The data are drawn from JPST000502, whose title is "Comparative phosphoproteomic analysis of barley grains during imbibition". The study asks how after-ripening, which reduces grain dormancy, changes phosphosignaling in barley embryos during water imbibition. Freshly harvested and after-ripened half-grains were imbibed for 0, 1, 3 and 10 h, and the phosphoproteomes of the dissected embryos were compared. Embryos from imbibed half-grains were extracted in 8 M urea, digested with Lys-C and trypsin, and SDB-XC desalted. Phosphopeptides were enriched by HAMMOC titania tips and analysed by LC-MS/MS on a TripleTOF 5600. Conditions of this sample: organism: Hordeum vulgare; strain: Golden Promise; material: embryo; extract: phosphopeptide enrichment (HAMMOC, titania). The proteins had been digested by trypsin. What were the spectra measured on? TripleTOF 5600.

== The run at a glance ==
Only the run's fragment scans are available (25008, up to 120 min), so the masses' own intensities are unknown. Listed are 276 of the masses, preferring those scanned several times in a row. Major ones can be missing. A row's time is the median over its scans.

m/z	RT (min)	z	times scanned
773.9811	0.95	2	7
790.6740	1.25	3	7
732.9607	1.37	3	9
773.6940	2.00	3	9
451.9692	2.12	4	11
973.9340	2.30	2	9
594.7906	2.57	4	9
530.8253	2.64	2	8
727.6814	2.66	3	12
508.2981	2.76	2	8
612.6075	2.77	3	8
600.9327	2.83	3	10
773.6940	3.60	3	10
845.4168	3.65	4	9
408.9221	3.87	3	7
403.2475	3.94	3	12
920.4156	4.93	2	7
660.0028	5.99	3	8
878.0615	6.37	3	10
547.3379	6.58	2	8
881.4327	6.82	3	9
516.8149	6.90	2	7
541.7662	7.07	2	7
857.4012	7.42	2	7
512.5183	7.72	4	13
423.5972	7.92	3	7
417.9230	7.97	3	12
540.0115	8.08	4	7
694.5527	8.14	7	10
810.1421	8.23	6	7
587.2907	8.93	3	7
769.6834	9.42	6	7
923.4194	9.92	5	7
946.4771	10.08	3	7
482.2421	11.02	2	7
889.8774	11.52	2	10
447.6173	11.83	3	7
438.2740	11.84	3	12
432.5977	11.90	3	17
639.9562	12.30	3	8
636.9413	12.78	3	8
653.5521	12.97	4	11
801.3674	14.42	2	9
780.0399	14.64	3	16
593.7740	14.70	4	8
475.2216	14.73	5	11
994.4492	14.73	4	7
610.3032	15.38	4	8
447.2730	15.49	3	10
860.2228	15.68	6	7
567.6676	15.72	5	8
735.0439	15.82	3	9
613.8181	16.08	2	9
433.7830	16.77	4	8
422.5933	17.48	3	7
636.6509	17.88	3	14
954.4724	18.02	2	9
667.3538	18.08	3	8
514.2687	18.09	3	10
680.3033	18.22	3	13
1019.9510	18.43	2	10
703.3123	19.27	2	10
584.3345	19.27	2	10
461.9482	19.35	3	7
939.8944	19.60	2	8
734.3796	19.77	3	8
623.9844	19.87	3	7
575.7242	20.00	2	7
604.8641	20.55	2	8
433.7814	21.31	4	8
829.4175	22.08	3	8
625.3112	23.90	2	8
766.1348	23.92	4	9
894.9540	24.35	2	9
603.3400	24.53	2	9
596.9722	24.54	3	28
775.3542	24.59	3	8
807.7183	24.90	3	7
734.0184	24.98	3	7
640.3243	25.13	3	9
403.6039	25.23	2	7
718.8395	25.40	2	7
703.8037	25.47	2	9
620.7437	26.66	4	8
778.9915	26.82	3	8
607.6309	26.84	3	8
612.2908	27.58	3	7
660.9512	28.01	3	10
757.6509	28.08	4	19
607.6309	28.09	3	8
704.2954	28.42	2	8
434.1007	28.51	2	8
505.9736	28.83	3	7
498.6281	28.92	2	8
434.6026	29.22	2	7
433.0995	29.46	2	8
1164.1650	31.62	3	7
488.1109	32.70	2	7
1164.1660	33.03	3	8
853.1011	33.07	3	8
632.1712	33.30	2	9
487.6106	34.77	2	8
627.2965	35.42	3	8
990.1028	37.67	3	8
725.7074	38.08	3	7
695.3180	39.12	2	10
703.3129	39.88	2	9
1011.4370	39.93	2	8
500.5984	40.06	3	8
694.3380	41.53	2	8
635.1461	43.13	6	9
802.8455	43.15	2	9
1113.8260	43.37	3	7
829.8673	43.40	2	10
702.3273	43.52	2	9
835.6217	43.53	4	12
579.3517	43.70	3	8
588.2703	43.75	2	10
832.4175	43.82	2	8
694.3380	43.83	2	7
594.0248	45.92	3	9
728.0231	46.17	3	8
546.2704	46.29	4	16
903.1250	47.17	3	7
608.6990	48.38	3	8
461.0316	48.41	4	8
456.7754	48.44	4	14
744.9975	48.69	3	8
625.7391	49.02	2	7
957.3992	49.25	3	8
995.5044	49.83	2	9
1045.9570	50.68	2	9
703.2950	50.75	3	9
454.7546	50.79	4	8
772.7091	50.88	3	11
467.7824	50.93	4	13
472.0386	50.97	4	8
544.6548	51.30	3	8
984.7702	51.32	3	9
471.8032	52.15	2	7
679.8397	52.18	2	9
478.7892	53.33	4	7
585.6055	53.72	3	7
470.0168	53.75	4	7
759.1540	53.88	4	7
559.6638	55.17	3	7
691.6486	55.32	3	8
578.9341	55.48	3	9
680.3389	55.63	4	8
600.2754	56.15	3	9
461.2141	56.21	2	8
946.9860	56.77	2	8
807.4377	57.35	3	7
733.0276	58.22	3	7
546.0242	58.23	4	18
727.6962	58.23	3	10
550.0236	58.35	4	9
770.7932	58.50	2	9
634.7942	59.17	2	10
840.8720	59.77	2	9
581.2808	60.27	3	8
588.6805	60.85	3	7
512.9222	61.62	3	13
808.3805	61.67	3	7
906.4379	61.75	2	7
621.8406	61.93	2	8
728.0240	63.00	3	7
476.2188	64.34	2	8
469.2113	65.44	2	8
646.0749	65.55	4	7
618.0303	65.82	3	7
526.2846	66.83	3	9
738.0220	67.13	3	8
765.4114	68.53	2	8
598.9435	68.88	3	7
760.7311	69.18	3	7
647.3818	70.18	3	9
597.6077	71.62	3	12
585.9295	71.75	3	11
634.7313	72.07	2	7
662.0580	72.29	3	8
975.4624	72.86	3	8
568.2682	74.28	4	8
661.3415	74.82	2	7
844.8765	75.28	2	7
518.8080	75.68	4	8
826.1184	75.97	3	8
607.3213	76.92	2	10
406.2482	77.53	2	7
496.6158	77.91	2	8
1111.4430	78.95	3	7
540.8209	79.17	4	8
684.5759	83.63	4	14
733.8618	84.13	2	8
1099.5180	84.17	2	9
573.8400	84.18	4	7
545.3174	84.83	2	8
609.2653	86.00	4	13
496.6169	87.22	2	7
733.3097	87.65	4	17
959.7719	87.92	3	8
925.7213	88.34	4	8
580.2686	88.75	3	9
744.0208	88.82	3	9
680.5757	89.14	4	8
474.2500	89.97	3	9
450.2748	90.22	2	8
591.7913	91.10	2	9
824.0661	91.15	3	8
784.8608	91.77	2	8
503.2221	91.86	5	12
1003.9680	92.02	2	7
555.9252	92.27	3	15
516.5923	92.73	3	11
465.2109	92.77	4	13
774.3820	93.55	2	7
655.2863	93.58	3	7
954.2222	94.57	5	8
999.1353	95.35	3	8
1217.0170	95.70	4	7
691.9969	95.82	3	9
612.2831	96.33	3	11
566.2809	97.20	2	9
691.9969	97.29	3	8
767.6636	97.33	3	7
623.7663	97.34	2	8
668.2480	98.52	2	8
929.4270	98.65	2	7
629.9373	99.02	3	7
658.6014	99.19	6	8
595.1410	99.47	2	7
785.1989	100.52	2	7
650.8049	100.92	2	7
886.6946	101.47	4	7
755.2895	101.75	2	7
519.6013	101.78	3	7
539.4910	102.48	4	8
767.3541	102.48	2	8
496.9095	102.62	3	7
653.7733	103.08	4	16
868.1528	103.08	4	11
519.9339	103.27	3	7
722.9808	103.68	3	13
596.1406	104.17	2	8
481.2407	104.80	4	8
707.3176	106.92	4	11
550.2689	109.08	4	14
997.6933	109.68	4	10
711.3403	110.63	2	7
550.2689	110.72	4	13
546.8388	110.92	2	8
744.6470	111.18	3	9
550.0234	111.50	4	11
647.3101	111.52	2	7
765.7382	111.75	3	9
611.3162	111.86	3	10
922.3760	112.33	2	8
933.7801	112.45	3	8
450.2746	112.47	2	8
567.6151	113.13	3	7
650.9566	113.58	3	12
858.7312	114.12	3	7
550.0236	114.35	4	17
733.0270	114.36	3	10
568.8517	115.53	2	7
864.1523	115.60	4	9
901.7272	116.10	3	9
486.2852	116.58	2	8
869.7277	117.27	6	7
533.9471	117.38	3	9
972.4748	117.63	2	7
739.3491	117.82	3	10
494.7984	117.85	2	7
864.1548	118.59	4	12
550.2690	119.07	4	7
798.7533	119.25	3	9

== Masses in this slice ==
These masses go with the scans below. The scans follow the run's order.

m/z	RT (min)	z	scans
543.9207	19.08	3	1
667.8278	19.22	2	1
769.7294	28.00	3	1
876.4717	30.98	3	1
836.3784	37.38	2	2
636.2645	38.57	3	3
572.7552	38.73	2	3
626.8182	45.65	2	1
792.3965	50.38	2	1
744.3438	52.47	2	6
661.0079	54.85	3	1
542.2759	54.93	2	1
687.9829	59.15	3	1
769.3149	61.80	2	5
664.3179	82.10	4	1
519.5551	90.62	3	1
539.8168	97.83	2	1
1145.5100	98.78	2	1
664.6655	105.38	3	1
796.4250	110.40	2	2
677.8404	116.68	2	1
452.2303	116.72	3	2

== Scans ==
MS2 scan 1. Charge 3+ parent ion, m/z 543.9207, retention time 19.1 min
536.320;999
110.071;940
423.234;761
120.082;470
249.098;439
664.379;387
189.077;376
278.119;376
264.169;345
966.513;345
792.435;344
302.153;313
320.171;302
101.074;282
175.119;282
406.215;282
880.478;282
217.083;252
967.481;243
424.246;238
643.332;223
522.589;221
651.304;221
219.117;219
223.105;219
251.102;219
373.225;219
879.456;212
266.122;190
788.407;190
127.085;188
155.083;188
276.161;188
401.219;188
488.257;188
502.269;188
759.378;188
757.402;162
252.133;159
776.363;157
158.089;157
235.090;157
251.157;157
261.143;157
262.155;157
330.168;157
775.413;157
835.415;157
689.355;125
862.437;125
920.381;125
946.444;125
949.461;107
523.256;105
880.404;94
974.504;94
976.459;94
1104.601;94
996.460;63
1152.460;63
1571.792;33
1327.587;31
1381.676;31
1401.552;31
Peak identities: [(175.119, "y(1)"), (423.234, "y(3)"), (536.320, "y(4)"), (664.379, "y(5)"), (792.435, "y(6)"), (879.456, "y(7)"), (966.513, "y(8)"), (406.215, "y(3)-NH3"), (775.413, "y(6)-NH3"), (862.437, "y(7)-NH3"), (949.461, "y(8)-NH3"), (643.332, "y(11)-H3PO4 2+"), (996.460, "b(9)-H3PO4"), (219.117, "a(2)"), (522.589, "prec-CH4SO 3+"), (110.071, "immonium H"), (120.082, "immonium F")]
Best candidate: M[Oxidation]VS[Phospho]IHSSQQIFTR
Probability correct: 95%

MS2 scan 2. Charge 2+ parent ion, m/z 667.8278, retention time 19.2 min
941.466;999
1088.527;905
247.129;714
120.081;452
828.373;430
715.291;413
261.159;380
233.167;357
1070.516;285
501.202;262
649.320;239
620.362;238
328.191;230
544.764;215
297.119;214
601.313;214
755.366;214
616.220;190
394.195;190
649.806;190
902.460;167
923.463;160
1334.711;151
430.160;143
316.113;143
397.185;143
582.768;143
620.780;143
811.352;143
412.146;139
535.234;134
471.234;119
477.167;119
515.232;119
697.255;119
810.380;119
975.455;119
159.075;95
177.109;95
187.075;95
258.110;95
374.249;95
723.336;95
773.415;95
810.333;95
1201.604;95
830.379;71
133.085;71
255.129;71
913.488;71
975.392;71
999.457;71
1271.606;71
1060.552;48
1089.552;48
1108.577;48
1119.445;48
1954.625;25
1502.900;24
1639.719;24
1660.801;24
Peak identities: [(247.129, "y(2)"), (394.195, "y(3)"), (620.362, "y(5)"), (316.113, "b(3)"), (501.202, "b(5)"), (616.220, "b(6)"), (715.291, "b(7)"), (828.373, "b(8)"), (941.466, "b(9)"), (1088.527, "b(10)"), (1201.604, "b(11)"), (811.352, "b(8)-NH3"), (923.463, "b(9)-H2O"), (1070.516, "b(10)-H2O"), (159.075, "a(2)"), (233.167, "internal-LF-CO"), (258.110, "internal-AEG"), (261.159, "internal-LF"), (430.160, "internal-EGQD"), (120.081, "immonium F")]
Best candidate: DAEGQDVLLFID
Probability correct: 99%

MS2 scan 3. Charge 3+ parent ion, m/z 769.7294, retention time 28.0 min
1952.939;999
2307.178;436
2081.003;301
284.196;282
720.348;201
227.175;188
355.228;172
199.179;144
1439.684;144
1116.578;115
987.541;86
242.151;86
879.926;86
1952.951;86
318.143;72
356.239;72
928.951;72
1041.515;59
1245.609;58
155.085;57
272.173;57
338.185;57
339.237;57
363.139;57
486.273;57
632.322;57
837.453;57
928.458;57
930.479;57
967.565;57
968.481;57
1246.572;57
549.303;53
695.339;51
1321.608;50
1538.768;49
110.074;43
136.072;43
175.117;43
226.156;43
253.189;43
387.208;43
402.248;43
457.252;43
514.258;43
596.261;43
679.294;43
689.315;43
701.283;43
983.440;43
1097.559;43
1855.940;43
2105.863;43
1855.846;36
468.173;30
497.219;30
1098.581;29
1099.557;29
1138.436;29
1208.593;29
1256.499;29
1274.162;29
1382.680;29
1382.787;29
Peak identities: [(175.117, "y(1)"), (402.248, "y(3)"), (987.541, "y(9)"), (1116.578, "y(10)"), (1245.609, "y(11)"), (1382.680, "y(12)"), (1439.684, "y(13)"), (720.348, "y(13) 2+"), (1538.768, "y(14)"), (879.926, "y(16) 2+"), (928.458, "y(17) 2+"), (1952.951, "y(18)"), (2081.003, "y(20)"), (1097.559, "y(21) 2+"), (227.175, "b(2)"), (284.196, "b(3)"), (355.228, "b(4)"), (514.258, "y(4)-NH3"), (1099.557, "y(10)-NH3"), (968.481, "y(18)-NH3 2+"), (199.179, "a(2)"), (2307.178, "prec"), (242.151, "internal-IGA"), (318.143, "internal-PGY")]
Best candidate: LIGAPPGYVGHEEGGQLTEQVR
Probability correct: 99%

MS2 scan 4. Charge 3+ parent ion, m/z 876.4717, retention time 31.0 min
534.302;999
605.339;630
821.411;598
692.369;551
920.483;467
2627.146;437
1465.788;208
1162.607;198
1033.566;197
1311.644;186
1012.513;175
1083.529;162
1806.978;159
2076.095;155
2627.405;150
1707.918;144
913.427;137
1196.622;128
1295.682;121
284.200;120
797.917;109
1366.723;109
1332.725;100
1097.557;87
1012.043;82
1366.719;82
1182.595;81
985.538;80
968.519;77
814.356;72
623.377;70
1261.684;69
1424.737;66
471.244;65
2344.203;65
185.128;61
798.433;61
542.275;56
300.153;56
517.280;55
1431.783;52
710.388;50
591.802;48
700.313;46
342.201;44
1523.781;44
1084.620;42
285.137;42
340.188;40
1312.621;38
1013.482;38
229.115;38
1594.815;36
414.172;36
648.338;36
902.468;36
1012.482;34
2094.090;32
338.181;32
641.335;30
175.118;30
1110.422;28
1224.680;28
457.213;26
Peak identities: [(175.118, "y(1)"), (338.181, "y(2)"), (534.302, "y(4)"), (605.339, "y(5)"), (692.369, "y(6)"), (821.411, "y(7)"), (920.483, "y(8)"), (1033.566, "y(9)"), (517.280, "y(9) 2+"), (1162.607, "y(10)"), (1261.684, "y(11)"), (1332.725, "y(12)"), (1431.783, "y(13)"), (2344.203, "y(22)"), (185.128, "b(2)"), (284.200, "b(3)"), (623.377, "b(6)"), (1097.557, "b(11)"), (1196.622, "b(12)"), (1295.682, "b(13)"), (1366.723, "b(14)"), (1465.788, "b(15)"), (1594.815, "b(16)"), (1707.918, "b(17)"), (1806.978, "b(18)"), (2094.090, "b(21)"), (902.468, "y(8)-H2O"), (2076.095, "b(21)-H2O"), (300.153, "internal-AVE"), (340.188, "internal-PLE"), (342.201, "internal-VEL"), (471.244, "internal-ELVE")]
Best candidate: ALVPLESSADNVVAVELVESAPVYR
Probability correct: 99%

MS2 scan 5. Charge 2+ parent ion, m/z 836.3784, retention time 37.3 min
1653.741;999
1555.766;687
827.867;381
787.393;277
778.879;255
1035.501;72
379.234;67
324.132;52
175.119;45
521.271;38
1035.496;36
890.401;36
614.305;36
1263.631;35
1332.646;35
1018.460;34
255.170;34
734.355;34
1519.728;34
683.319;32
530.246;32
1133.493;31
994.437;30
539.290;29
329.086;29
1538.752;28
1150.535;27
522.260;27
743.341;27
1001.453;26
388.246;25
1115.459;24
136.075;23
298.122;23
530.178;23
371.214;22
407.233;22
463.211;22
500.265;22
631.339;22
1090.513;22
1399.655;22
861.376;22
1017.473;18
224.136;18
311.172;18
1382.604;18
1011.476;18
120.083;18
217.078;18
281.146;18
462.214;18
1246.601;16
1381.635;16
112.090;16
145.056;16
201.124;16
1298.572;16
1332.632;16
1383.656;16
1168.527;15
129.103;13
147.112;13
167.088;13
Peak identities: [(175.119, "y(1)"), (388.246, "y(3)"), (631.339, "y(5)"), (1035.496, "y(8)"), (1150.535, "y(9)"), (1263.631, "y(10)"), (371.214, "y(3)-NH3"), (500.265, "y(4)-NH3"), (614.305, "y(5)-NH3"), (743.341, "y(6)-NH3"), (890.401, "y(7)-NH3"), (1017.473, "y(8)-H2O"), (1018.460, "y(8)-NH3"), (1133.493, "y(9)-NH3"), (1246.601, "y(10)-NH3"), (1332.632, "y(11)-H3PO4"), (224.136, "b(2)-H2O"), (311.172, "b(3)-H3PO4"), (539.290, "b(5)-H3PO4"), (1399.655, "b(12)-H3PO4"), (787.393, "prec-H3PO4 2+"), (827.867, "prec-NH3 2+"), (120.083, "immonium F")]
Best candidate: QLS[Phospho]IDQFENEGRR
Probability correct: 99%

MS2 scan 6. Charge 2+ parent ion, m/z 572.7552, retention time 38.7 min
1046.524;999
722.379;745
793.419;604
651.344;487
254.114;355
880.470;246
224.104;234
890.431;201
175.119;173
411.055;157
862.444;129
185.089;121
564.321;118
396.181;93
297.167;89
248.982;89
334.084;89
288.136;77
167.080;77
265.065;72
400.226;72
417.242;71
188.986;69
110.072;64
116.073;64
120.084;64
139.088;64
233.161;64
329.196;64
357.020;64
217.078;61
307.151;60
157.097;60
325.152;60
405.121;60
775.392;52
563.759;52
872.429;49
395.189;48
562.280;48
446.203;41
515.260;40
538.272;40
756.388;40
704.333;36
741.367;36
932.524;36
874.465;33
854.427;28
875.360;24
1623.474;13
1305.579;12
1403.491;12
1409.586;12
Peak identities: [(175.119, "y(1)"), (417.242, "y(3)"), (564.321, "y(4)"), (651.344, "y(5)"), (722.379, "y(6)"), (793.419, "y(7)"), (185.089, "b(2)"), (400.226, "y(3)-NH3"), (862.444, "y(8)-H3PO4"), (167.080, "b(2)-H2O"), (254.114, "b(3)-H3PO4"), (334.084, "b(3)-H2O"), (325.152, "b(4)-H3PO4"), (405.121, "b(4)-H2O"), (396.181, "b(5)-H3PO4"), (872.429, "b(9)-H3PO4"), (157.097, "a(2)"), (563.759, "prec-H2O 2+")]
Best candidate: SPS[Phospho]AASFLER
Probability correct: 70%
Competing matches: S[Phospho]PSAASFLER 25%
The fragments leave the site open.

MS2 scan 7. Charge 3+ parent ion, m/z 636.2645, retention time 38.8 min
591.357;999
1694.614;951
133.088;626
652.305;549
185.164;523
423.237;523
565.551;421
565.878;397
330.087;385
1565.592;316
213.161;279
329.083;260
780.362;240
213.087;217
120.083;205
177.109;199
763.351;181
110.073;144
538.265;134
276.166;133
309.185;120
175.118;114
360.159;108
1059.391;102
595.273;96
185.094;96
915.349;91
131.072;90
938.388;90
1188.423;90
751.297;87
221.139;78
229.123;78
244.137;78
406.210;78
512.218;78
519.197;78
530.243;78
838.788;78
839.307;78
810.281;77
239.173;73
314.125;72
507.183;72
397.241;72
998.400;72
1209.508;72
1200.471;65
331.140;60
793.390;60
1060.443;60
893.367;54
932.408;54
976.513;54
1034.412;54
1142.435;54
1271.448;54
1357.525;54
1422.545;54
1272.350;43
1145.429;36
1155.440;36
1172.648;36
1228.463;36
Peak identities: [(175.118, "y(1)"), (276.166, "y(2)"), (423.237, "y(3)"), (538.265, "y(4)"), (595.273, "y(5)"), (652.305, "y(6)"), (780.362, "y(7)"), (1188.423, "y(8)"), (1694.614, "y(12)"), (213.161, "b(2)"), (406.210, "y(3)-NH3"), (763.351, "y(7)-NH3"), (839.307, "y(12)-NH3 2+"), (185.164, "a(2)"), (120.083, "immonium F")]
Best candidate: VIPDFM[Oxidation]C[Glutathione]QGGDFTR
Probability correct: 85%

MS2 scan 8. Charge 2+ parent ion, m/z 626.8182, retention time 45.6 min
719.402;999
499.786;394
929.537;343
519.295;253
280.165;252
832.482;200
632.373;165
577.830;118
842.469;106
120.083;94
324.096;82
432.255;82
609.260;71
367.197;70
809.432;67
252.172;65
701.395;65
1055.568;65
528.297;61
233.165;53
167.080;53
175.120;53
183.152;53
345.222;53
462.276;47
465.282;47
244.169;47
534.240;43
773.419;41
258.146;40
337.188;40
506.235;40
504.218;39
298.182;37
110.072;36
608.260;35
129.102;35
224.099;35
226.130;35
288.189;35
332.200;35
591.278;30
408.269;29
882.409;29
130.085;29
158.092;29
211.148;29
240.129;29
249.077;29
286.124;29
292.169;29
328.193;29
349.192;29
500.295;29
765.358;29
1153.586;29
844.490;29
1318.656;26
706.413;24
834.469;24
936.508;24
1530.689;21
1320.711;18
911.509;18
Peak identities: [(175.120, "y(1)"), (345.222, "y(3)"), (432.255, "y(4)"), (519.295, "y(5)"), (632.373, "y(6)"), (719.402, "y(7)"), (832.482, "y(8)"), (929.537, "y(9)"), (465.282, "y(9) 2+"), (324.096, "b(3)"), (534.240, "b(5)"), (158.092, "y(1)-NH3"), (328.193, "y(3)-NH3"), (701.395, "y(7)-H2O"), (499.786, "y(10)-H3PO4 2+"), (1055.568, "y(11)-H3PO4"), (528.297, "y(11)-H3PO4 2+"), (129.102, "a(2)"), (506.235, "a(5)"), (577.830, "prec-H3PO4 2+"), (258.146, "internal-SGL")]
Best candidate: VGS[Phospho]PISLSSGLR
Probability correct: 99%

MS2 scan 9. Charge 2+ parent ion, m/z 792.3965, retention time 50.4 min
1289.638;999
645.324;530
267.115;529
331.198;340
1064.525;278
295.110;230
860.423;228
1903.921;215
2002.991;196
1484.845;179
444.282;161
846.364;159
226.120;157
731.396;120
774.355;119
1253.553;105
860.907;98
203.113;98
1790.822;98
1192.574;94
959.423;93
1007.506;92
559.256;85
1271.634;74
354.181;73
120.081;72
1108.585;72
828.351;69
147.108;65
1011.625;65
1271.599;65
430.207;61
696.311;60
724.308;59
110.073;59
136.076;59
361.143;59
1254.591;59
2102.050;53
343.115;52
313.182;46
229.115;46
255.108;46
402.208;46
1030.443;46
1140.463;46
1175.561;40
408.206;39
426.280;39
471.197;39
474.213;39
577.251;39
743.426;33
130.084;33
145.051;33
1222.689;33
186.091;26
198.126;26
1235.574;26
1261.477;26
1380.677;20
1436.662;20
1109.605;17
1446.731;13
Peak identities: [(331.198, "y(3)"), (444.282, "y(4)"), (731.396, "y(7)"), (295.110, "b(2)"), (577.251, "b(5)"), (724.308, "b(6)"), (1436.662, "b(13)"), (313.182, "y(3)-H2O"), (1235.574, "b(11)-NH3"), (267.115, "a(2)"), (430.207, "internal-FPQG"), (120.081, "immonium F")]
Best candidate: M[Oxidation]FPQGFKTADLPSK selected as M+1
Probability correct: 90%

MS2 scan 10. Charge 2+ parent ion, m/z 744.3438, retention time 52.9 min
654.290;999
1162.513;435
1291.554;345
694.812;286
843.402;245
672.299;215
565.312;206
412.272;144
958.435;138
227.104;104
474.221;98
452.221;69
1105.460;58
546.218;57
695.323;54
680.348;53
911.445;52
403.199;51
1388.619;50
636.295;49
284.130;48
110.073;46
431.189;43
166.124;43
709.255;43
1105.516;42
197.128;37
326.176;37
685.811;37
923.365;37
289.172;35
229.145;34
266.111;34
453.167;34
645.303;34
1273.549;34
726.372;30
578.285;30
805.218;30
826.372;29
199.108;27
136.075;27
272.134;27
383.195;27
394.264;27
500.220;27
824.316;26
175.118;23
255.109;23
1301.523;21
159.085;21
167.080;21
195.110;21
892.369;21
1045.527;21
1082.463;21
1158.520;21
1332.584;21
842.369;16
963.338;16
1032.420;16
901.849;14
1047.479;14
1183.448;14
Peak identities: [(175.118, "y(1)"), (452.221, "y(3)"), (565.312, "y(4)"), (680.348, "y(5)"), (843.402, "y(6)"), (958.435, "y(7)"), (1105.516, "y(8)"), (1162.513, "y(9)"), (1291.554, "y(10)"), (1388.619, "y(11)"), (694.812, "y(11) 2+"), (197.128, "b(2)"), (326.176, "b(3)"), (383.195, "b(4)"), (923.365, "b(8)"), (272.134, "y(2)-NH3"), (826.372, "y(6)-NH3"), (1273.549, "y(10)-H2O"), (685.811, "y(11)-H2O 2+"), (199.108, "internal-PE-CO"), (227.104, "internal-PE"), (546.218, "internal-PEGFD"), (136.075, "immonium Y")]
Best candidate: VPEGFDYDLYNR
Probability correct: 99%

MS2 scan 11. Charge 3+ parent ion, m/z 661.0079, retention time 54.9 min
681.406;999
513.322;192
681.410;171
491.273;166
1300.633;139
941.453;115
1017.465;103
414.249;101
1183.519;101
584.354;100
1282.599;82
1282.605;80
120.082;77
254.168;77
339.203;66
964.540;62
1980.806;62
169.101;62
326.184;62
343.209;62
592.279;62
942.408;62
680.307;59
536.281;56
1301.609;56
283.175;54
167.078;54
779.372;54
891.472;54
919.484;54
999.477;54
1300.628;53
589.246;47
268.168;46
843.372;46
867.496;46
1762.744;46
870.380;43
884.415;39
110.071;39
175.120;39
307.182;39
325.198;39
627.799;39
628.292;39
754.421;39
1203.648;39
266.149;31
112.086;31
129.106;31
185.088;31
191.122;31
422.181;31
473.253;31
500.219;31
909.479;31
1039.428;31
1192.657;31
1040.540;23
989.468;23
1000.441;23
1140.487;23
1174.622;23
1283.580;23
Peak identities: [(175.120, "y(1)"), (343.209, "y(3)"), (414.249, "y(4)"), (513.322, "y(5)"), (584.354, "y(6)"), (681.406, "y(7)"), (867.496, "y(9)"), (964.540, "y(10)"), (325.198, "b(3)"), (589.246, "b(5)"), (870.380, "b(8)"), (1017.465, "b(9)"), (1300.628, "b(12)"), (326.184, "y(3)-NH3"), (307.182, "b(3)-H2O"), (491.273, "b(5)-H3PO4"), (919.484, "b(9)-H3PO4"), (1000.441, "b(9)-NH3"), (500.219, "b(9)-H2O 2+"), (1183.519, "b(11)-H2O"), (592.279, "b(11)-H2O 2+"), (1282.599, "b(12)-H2O"), (1283.580, "b(12)-NH3"), (989.468, "a(9)"), (266.149, "internal-PAP"), (268.168, "internal-VPA"), (339.203, "internal-PAVA"), (112.086, "immonium R-NH3"), (120.082, "immonium F")]
Best candidate: RPAPS[Phospho]PPSFPSVPAVAPAR
Probability correct: 95%

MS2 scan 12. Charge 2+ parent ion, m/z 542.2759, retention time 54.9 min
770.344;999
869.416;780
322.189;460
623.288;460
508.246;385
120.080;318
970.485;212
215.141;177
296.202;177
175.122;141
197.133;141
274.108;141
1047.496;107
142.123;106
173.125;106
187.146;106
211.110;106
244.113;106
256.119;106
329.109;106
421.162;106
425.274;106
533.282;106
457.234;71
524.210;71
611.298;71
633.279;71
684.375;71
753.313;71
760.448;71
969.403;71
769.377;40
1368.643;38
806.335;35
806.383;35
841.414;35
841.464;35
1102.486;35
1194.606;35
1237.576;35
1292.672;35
Peak identities: [(175.122, "y(1)"), (322.189, "y(2)"), (508.246, "y(4)"), (623.288, "y(5)"), (770.344, "y(6)"), (869.416, "y(7)"), (970.485, "y(8)"), (215.141, "b(2)"), (753.313, "y(6)-NH3"), (197.133, "b(2)-H2O"), (296.202, "b(3)-H2O"), (187.146, "a(2)"), (533.282, "prec-H2O 2+"), (120.080, "immonium F")]
Best candidate: LTVFDGEFR
Probability correct: 99%

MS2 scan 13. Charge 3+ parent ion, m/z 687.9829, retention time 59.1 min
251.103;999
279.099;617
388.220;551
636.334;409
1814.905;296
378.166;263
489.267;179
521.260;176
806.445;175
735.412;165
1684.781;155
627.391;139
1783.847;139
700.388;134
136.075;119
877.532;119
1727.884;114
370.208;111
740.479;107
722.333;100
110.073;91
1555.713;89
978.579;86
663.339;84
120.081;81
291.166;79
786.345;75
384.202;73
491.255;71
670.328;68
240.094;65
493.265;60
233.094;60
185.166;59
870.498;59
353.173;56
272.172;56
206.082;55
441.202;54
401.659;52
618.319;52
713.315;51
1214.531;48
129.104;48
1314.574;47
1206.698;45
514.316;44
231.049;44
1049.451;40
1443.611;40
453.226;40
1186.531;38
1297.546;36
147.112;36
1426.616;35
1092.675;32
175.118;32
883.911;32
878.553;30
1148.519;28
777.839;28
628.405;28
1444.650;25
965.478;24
Peak identities: [(147.112, "y(1)"), (291.166, "y(3)"), (388.220, "y(4)"), (489.267, "y(5)"), (636.334, "y(6)"), (735.412, "y(7)"), (806.445, "y(8)"), (1214.531, "y(9)"), (1443.611, "y(11)"), (786.345, "y(12) 2+"), (1684.781, "y(13)"), (1783.847, "y(14)"), (279.099, "b(2)"), (378.166, "b(3)"), (491.255, "b(4)"), (1426.616, "b(10)"), (370.208, "y(4)-H2O"), (618.319, "y(6)-H2O"), (1297.546, "y(10)-H2O"), (713.315, "y(11)-H2O 2+"), (777.839, "y(12)-NH3 2+"), (883.911, "y(14)-NH3 2+"), (251.103, "a(2)"), (120.081, "immonium F"), (136.075, "immonium Y")]
Best candidate: DYVLQQTC[Glutathione]AVFTPGSK
Probability correct: 90%

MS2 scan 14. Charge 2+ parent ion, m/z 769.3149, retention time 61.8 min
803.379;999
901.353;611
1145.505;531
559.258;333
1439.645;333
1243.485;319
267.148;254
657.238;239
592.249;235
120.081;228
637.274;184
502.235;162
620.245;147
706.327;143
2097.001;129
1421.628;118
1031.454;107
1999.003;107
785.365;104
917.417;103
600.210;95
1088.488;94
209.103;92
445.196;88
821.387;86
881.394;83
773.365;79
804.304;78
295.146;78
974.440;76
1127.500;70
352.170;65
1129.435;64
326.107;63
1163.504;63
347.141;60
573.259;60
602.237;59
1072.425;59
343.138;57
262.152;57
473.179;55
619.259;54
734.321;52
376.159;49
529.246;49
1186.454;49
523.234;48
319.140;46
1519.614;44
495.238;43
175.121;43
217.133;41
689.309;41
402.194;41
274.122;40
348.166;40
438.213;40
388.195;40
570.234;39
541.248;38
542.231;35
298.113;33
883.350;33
Peak identities: [(175.121, "y(1)"), (262.152, "y(2)"), (600.210, "y(6)"), (657.238, "y(7)"), (804.304, "y(8)"), (901.353, "y(9)"), (1072.425, "y(11)"), (1129.435, "y(12)"), (1186.454, "y(13)"), (1243.485, "y(14)"), (295.146, "b(2)"), (352.170, "b(3)"), (523.234, "b(6)"), (637.274, "b(7)"), (734.321, "b(8)"), (881.394, "b(9)"), (388.195, "y(4)-H3PO4"), (502.235, "y(6)-H3PO4"), (559.258, "y(7)-H3PO4"), (706.327, "y(8)-H3PO4"), (803.379, "y(9)-H3PO4"), (883.350, "y(9)-H2O"), (402.194, "y(9)-H3PO4 2+"), (917.417, "y(10)-H3PO4"), (974.440, "y(11)-H3PO4"), (1031.454, "y(12)-H3PO4"), (1088.488, "y(13)-H3PO4"), (1145.505, "y(14)-H3PO4"), (573.259, "y(14)-H3PO4 2+"), (619.259, "b(7)-H2O"), (620.245, "b(7)-NH3"), (267.148, "a(2)"), (495.238, "a(6)"), (319.140, "internal-FGGG"), (120.081, "immonium F")]
Best candidate: FFGGGGNPFGGGGS[Phospho]SR
Probability correct: 90%
Competing matches: FFGGGGNPFGGGGSS[Phospho]R 10%
The fragments leave the site open.

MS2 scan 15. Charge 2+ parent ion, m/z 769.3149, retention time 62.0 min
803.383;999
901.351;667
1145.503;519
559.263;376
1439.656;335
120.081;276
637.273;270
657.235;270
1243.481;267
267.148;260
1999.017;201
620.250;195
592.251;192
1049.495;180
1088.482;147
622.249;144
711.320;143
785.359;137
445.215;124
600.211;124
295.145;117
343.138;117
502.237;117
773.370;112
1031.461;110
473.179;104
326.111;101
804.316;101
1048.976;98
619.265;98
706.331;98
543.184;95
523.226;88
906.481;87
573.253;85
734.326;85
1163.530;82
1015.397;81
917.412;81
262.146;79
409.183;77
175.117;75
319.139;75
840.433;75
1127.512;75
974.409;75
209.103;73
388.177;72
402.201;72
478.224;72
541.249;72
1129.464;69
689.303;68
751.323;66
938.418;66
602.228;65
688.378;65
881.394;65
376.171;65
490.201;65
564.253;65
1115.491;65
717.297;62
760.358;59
Same precursor as scan 14 and at about the same time. Shared peaks include scan 14's b(9), y(1), y(2), y(6), y(7), y(8), y(9) and y(14).
Peak identities: [(175.117, "y(1)"), (262.146, "y(2)"), (543.184, "y(5)"), (600.211, "y(6)"), (657.235, "y(7)"), (804.316, "y(8)"), (901.351, "y(9)"), (1015.397, "y(10)"), (1129.464, "y(12)"), (1243.481, "y(14)"), (622.249, "y(14) 2+"), (295.145, "b(2)"), (409.183, "b(4)"), (523.226, "b(6)"), (637.273, "b(7)"), (734.326, "b(8)"), (881.394, "b(9)"), (938.418, "b(10)"), (445.215, "y(5)-H3PO4"), (502.237, "y(6)-H3PO4"), (559.263, "y(7)-H3PO4"), (706.331, "y(8)-H3PO4"), (803.383, "y(9)-H3PO4"), (402.201, "y(9)-H3PO4 2+"), (917.412, "y(10)-H3PO4"), (1031.461, "y(12)-H3PO4"), (1088.482, "y(13)-H3PO4"), (1145.503, "y(14)-H3PO4"), (573.253, "y(14)-H3PO4 2+"), (619.265, "b(7)-H2O"), (620.250, "b(7)-NH3"), (717.297, "b(8)-NH3"), (267.148, "a(2)"), (319.139, "internal-FGGG"), (120.081, "immonium F")]
Best candidate: FFGGGGNPFGGGGS[Phospho]SR
Probability correct: 75%
Competing matches: FFGGGGNPFGGGGSS[Phospho]R 25%
The fragments leave the site open.

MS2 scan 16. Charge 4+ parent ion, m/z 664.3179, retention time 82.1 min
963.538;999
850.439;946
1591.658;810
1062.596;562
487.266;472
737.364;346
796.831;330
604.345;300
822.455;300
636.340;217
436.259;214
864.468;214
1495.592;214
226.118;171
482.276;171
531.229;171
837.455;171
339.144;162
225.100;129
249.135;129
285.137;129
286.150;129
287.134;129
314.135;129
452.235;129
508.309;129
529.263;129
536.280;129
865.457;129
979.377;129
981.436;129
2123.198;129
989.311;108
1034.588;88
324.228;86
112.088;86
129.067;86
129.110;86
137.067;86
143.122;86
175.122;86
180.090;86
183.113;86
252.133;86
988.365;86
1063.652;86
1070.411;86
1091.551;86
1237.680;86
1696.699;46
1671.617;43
Peak identities: -
Best candidate: unidentified

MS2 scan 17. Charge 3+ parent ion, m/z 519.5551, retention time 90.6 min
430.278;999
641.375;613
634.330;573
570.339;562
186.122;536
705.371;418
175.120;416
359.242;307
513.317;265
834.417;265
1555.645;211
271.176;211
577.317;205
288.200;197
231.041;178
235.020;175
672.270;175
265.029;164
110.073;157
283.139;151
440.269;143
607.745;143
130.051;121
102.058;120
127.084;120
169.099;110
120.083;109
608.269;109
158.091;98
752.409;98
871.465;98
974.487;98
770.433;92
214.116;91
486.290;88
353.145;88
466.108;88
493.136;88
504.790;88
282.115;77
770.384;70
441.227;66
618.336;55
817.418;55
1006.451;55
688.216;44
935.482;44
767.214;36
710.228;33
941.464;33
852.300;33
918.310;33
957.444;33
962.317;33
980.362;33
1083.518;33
Peak identities: [(175.120, "y(1)"), (288.200, "y(2)"), (359.242, "y(3)"), (430.278, "y(4)"), (577.317, "y(5)"), (634.330, "y(6)"), (705.371, "y(7)"), (834.417, "y(8)"), (672.270, "y(10) 2+"), (214.116, "b(2)"), (852.300, "b(5)"), (980.362, "b(7)"), (158.091, "y(1)-NH3"), (271.176, "y(2)-NH3"), (513.317, "y(5)-CH4SO"), (570.339, "y(6)-CH4SO"), (641.375, "y(7)-CH4SO"), (871.465, "y(9)-CH4SO"), (962.317, "b(7)-H2O"), (186.122, "a(2)")]
Best candidate: NVC[Glutathione]TEAGM[Oxidation]AAIR
Probability correct: 90%

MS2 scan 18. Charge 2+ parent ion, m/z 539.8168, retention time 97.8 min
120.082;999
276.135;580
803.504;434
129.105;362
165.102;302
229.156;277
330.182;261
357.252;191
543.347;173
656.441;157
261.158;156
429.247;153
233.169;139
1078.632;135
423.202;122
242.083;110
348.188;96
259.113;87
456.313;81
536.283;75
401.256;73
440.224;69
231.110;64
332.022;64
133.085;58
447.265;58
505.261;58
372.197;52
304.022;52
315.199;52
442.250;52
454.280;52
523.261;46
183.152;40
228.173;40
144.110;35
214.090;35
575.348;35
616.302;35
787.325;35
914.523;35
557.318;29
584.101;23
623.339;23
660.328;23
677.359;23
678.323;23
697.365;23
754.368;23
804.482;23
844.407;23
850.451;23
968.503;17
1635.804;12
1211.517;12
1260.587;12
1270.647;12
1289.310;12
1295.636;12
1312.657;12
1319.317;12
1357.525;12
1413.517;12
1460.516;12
Peak identities: [(229.156, "y(2)"), (357.252, "y(3)"), (456.313, "y(4)"), (543.347, "y(5)"), (656.441, "y(6)"), (803.504, "y(7)"), (276.135, "b(2)"), (423.202, "b(3)"), (536.283, "b(4)"), (914.523, "y(8)-NH3"), (259.113, "b(2)-NH3"), (1078.632, "prec"), (228.173, "internal-VK"), (120.082, "immonium F")]
Best candidate: FQFLSVKPL
Probability correct: 99%

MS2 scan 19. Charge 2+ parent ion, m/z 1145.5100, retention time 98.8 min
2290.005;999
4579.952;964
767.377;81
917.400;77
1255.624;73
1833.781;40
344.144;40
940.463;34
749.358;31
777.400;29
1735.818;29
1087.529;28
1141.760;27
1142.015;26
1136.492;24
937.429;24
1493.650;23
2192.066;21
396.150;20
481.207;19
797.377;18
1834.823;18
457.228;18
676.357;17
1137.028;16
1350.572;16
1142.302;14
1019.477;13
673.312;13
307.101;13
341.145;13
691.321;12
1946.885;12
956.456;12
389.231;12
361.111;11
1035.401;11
Peak identities: [(676.357, "y(6)"), (777.400, "y(7)"), (940.463, "y(8)"), (1087.529, "y(9)"), (1255.624, "y(11)"), (1493.650, "y(13)"), (1833.781, "y(16)"), (917.400, "y(16) 2+"), (1946.885, "y(17)"), (344.144, "b(3)"), (457.228, "b(4)"), (797.377, "b(7)"), (1035.401, "b(9)"), (1350.572, "b(12)"), (1735.818, "y(16)-H3PO4"), (937.429, "b(9)-H3PO4"), (1136.492, "prec-H2O 2+"), (2290.005, "prec")]
Best candidate: DLDLPNEGT[Phospho]PAFYTGTEELK
Probability correct: 90%

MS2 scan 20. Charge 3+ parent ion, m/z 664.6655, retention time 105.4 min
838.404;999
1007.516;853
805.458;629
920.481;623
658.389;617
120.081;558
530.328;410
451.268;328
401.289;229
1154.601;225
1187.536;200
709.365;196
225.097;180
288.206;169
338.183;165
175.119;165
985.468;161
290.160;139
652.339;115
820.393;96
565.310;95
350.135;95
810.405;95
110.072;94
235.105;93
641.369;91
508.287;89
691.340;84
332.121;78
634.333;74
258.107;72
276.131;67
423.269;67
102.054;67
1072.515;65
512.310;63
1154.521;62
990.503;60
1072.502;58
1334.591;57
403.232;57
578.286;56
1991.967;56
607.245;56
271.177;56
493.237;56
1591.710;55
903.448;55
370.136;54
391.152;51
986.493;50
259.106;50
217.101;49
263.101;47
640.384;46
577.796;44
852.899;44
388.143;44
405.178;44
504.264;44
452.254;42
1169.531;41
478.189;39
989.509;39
Peak identities: [(175.119, "y(1)"), (288.206, "y(2)"), (401.289, "y(3)"), (530.328, "y(4)"), (658.389, "y(5)"), (805.458, "y(6)"), (403.232, "y(6) 2+"), (920.481, "y(7)"), (1007.516, "y(8)"), (504.264, "y(8) 2+"), (1154.601, "y(9)"), (577.796, "y(9) 2+"), (225.097, "b(2)"), (338.183, "b(3)"), (451.268, "b(4)"), (508.287, "b(5)"), (565.310, "b(6)"), (652.339, "b(7)"), (709.365, "b(8)"), (838.404, "b(9)"), (985.468, "b(10)"), (493.237, "b(10) 2+"), (1072.502, "b(11)"), (1187.536, "b(12)"), (1334.591, "b(13)"), (1591.710, "b(15)"), (852.899, "b(16) 2+"), (271.177, "y(2)-NH3"), (512.310, "y(4)-H2O"), (640.384, "y(5)-H2O"), (641.369, "y(5)-NH3"), (903.448, "y(7)-NH3"), (989.509, "y(8)-H2O"), (990.503, "y(8)-NH3"), (634.333, "b(7)-H2O"), (691.340, "b(8)-H2O"), (820.393, "b(9)-H2O"), (1169.531, "b(12)-H2O"), (423.269, "a(4)"), (810.405, "a(9)"), (258.107, "internal-QE"), (259.106, "internal-GGSG"), (263.101, "internal-DF"), (350.135, "internal-FSD"), (405.178, "internal-FQE"), (102.054, "immonium E"), (110.072, "immonium H"), (120.081, "immonium F")]
Best candidate: HSLIGGSGEFSDFQEILR
Probability correct: 99%

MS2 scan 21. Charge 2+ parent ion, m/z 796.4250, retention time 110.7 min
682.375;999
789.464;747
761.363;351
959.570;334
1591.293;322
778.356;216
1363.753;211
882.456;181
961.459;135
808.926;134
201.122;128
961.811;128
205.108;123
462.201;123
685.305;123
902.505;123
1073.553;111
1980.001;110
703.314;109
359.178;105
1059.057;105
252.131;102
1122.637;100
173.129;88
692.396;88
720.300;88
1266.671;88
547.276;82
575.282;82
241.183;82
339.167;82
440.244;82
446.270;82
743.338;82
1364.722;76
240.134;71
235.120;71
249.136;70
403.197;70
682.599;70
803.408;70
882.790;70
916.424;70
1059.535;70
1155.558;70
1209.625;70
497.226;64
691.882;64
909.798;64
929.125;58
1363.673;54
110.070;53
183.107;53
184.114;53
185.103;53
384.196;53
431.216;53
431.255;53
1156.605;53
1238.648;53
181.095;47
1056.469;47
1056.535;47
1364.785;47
Peak identities: [(446.270, "y(4)"), (692.396, "y(6)"), (789.464, "y(7)"), (959.570, "y(9)"), (1122.637, "y(10)"), (1266.671, "y(12)"), (1363.753, "y(13)"), (682.375, "y(13) 2+"), (803.408, "b(8)"), (201.122, "a(2)"), (462.201, "internal-PGSYG"), (575.282, "internal-PGSYGL")]
Best candidate: EVPGSYGLPFVSAIR
Probability correct: 99%

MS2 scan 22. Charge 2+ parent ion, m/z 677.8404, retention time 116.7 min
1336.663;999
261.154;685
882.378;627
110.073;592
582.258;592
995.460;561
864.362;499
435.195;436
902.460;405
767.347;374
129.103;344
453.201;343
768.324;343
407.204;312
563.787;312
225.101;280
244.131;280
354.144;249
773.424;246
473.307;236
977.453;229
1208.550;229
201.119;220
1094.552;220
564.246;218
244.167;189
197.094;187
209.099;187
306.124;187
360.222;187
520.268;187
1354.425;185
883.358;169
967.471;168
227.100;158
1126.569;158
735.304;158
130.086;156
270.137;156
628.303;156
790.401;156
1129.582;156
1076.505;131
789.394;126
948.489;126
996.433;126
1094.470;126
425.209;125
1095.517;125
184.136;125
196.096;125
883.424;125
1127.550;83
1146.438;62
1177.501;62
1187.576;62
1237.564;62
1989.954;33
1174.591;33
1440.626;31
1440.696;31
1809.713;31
Peak identities: [(261.154, "y(2)"), (360.222, "y(3)"), (473.307, "y(4)"), (773.424, "y(6)"), (902.460, "y(7)"), (520.268, "y(8) 2+"), (1126.569, "y(9)"), (563.787, "y(9) 2+"), (453.201, "b(4)"), (582.258, "b(5)"), (768.324, "b(6)"), (882.378, "b(7)"), (995.460, "b(8)"), (1208.550, "b(10)"), (129.103, "y(1)-H2O"), (130.086, "y(1)-NH3"), (244.131, "y(2)-NH3"), (435.195, "b(4)-H2O"), (564.246, "b(5)-H2O"), (864.362, "b(7)-H2O"), (977.453, "b(8)-H2O"), (1076.505, "b(9)-H2O"), (425.209, "a(4)"), (110.073, "immonium H")]
Best candidate: EVSHEWNLVNK
Probability correct: 99%

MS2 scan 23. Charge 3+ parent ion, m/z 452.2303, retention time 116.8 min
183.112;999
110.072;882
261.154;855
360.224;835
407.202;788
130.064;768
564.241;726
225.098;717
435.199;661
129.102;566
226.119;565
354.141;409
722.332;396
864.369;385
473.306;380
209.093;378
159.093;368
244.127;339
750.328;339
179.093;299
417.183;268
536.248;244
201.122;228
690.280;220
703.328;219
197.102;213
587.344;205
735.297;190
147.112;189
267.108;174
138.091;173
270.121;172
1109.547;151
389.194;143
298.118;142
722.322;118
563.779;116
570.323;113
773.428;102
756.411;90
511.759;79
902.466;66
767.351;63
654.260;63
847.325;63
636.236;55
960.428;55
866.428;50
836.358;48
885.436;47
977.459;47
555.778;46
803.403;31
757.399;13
Same neutral mass as scan 22, at another charge and at about the same time. Recurring here: scan 22's y(2), y(3), y(4), y(6), y(7) and y(9) 2+.
Peak identities: [(147.112, "y(1)"), (261.154, "y(2)"), (360.224, "y(3)"), (473.306, "y(4)"), (587.344, "y(5)"), (773.428, "y(6)"), (902.466, "y(7)"), (563.779, "y(9) 2+"), (129.102, "y(1)-H2O"), (244.127, "y(2)-NH3"), (570.323, "y(5)-NH3"), (756.411, "y(6)-NH3"), (885.436, "y(7)-NH3"), (511.759, "y(8)-NH3 2+"), (1109.547, "y(9)-NH3"), (435.199, "b(4)-H2O"), (564.241, "b(5)-H2O"), (750.328, "b(6)-H2O"), (864.369, "b(7)-H2O"), (201.122, "a(2)"), (197.102, "internal-SH-CO"), (225.098, "internal-SH"), (267.108, "internal-HE"), (354.141, "internal-SHE"), (110.072, "immonium H"), (159.093, "immonium W")]
Best candidate: EVSHEWNLVNK
Probability correct: 99%

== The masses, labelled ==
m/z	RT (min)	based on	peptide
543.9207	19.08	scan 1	M[Oxidation]VS[Phospho]IHSSQQIFTR
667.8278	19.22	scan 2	DAEGQDVLLFID
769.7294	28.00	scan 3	LIGAPPGYVGHEEGGQLTEQVR
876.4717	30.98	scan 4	ALVPLESSADNVVAVELVESAPVYR
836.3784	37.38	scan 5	QLS[Phospho]IDQFENEGRR
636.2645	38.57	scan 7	VIPDFM[Oxidation]C[Glutathione]QGGDFTR
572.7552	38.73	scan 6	SPS[Phospho]AASFLER (site uncertain)
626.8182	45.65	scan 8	VGS[Phospho]PISLSSGLR
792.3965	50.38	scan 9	M[Oxidation]FPQGFKTADLPSK selected as M+1
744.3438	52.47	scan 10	VPEGFDYDLYNR
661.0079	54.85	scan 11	RPAPS[Phospho]PPSFPSVPAVAPAR
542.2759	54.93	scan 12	LTVFDGEFR
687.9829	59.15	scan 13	DYVLQQTC[Glutathione]AVFTPGSK
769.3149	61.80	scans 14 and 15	FFGGGGNPFGGGGS[Phospho]SR (site uncertain)
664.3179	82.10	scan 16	unassigned
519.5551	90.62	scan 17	NVC[Glutathione]TEAGM[Oxidation]AAIR
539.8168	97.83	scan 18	FQFLSVKPL
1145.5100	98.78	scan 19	DLDLPNEGT[Phospho]PAFYTGTEELK
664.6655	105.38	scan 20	HSLIGGSGEFSDFQEILR
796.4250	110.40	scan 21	EVPGSYGLPFVSAIR
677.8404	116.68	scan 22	EVSHEWNLVNK
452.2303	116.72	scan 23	EVSHEWNLVNK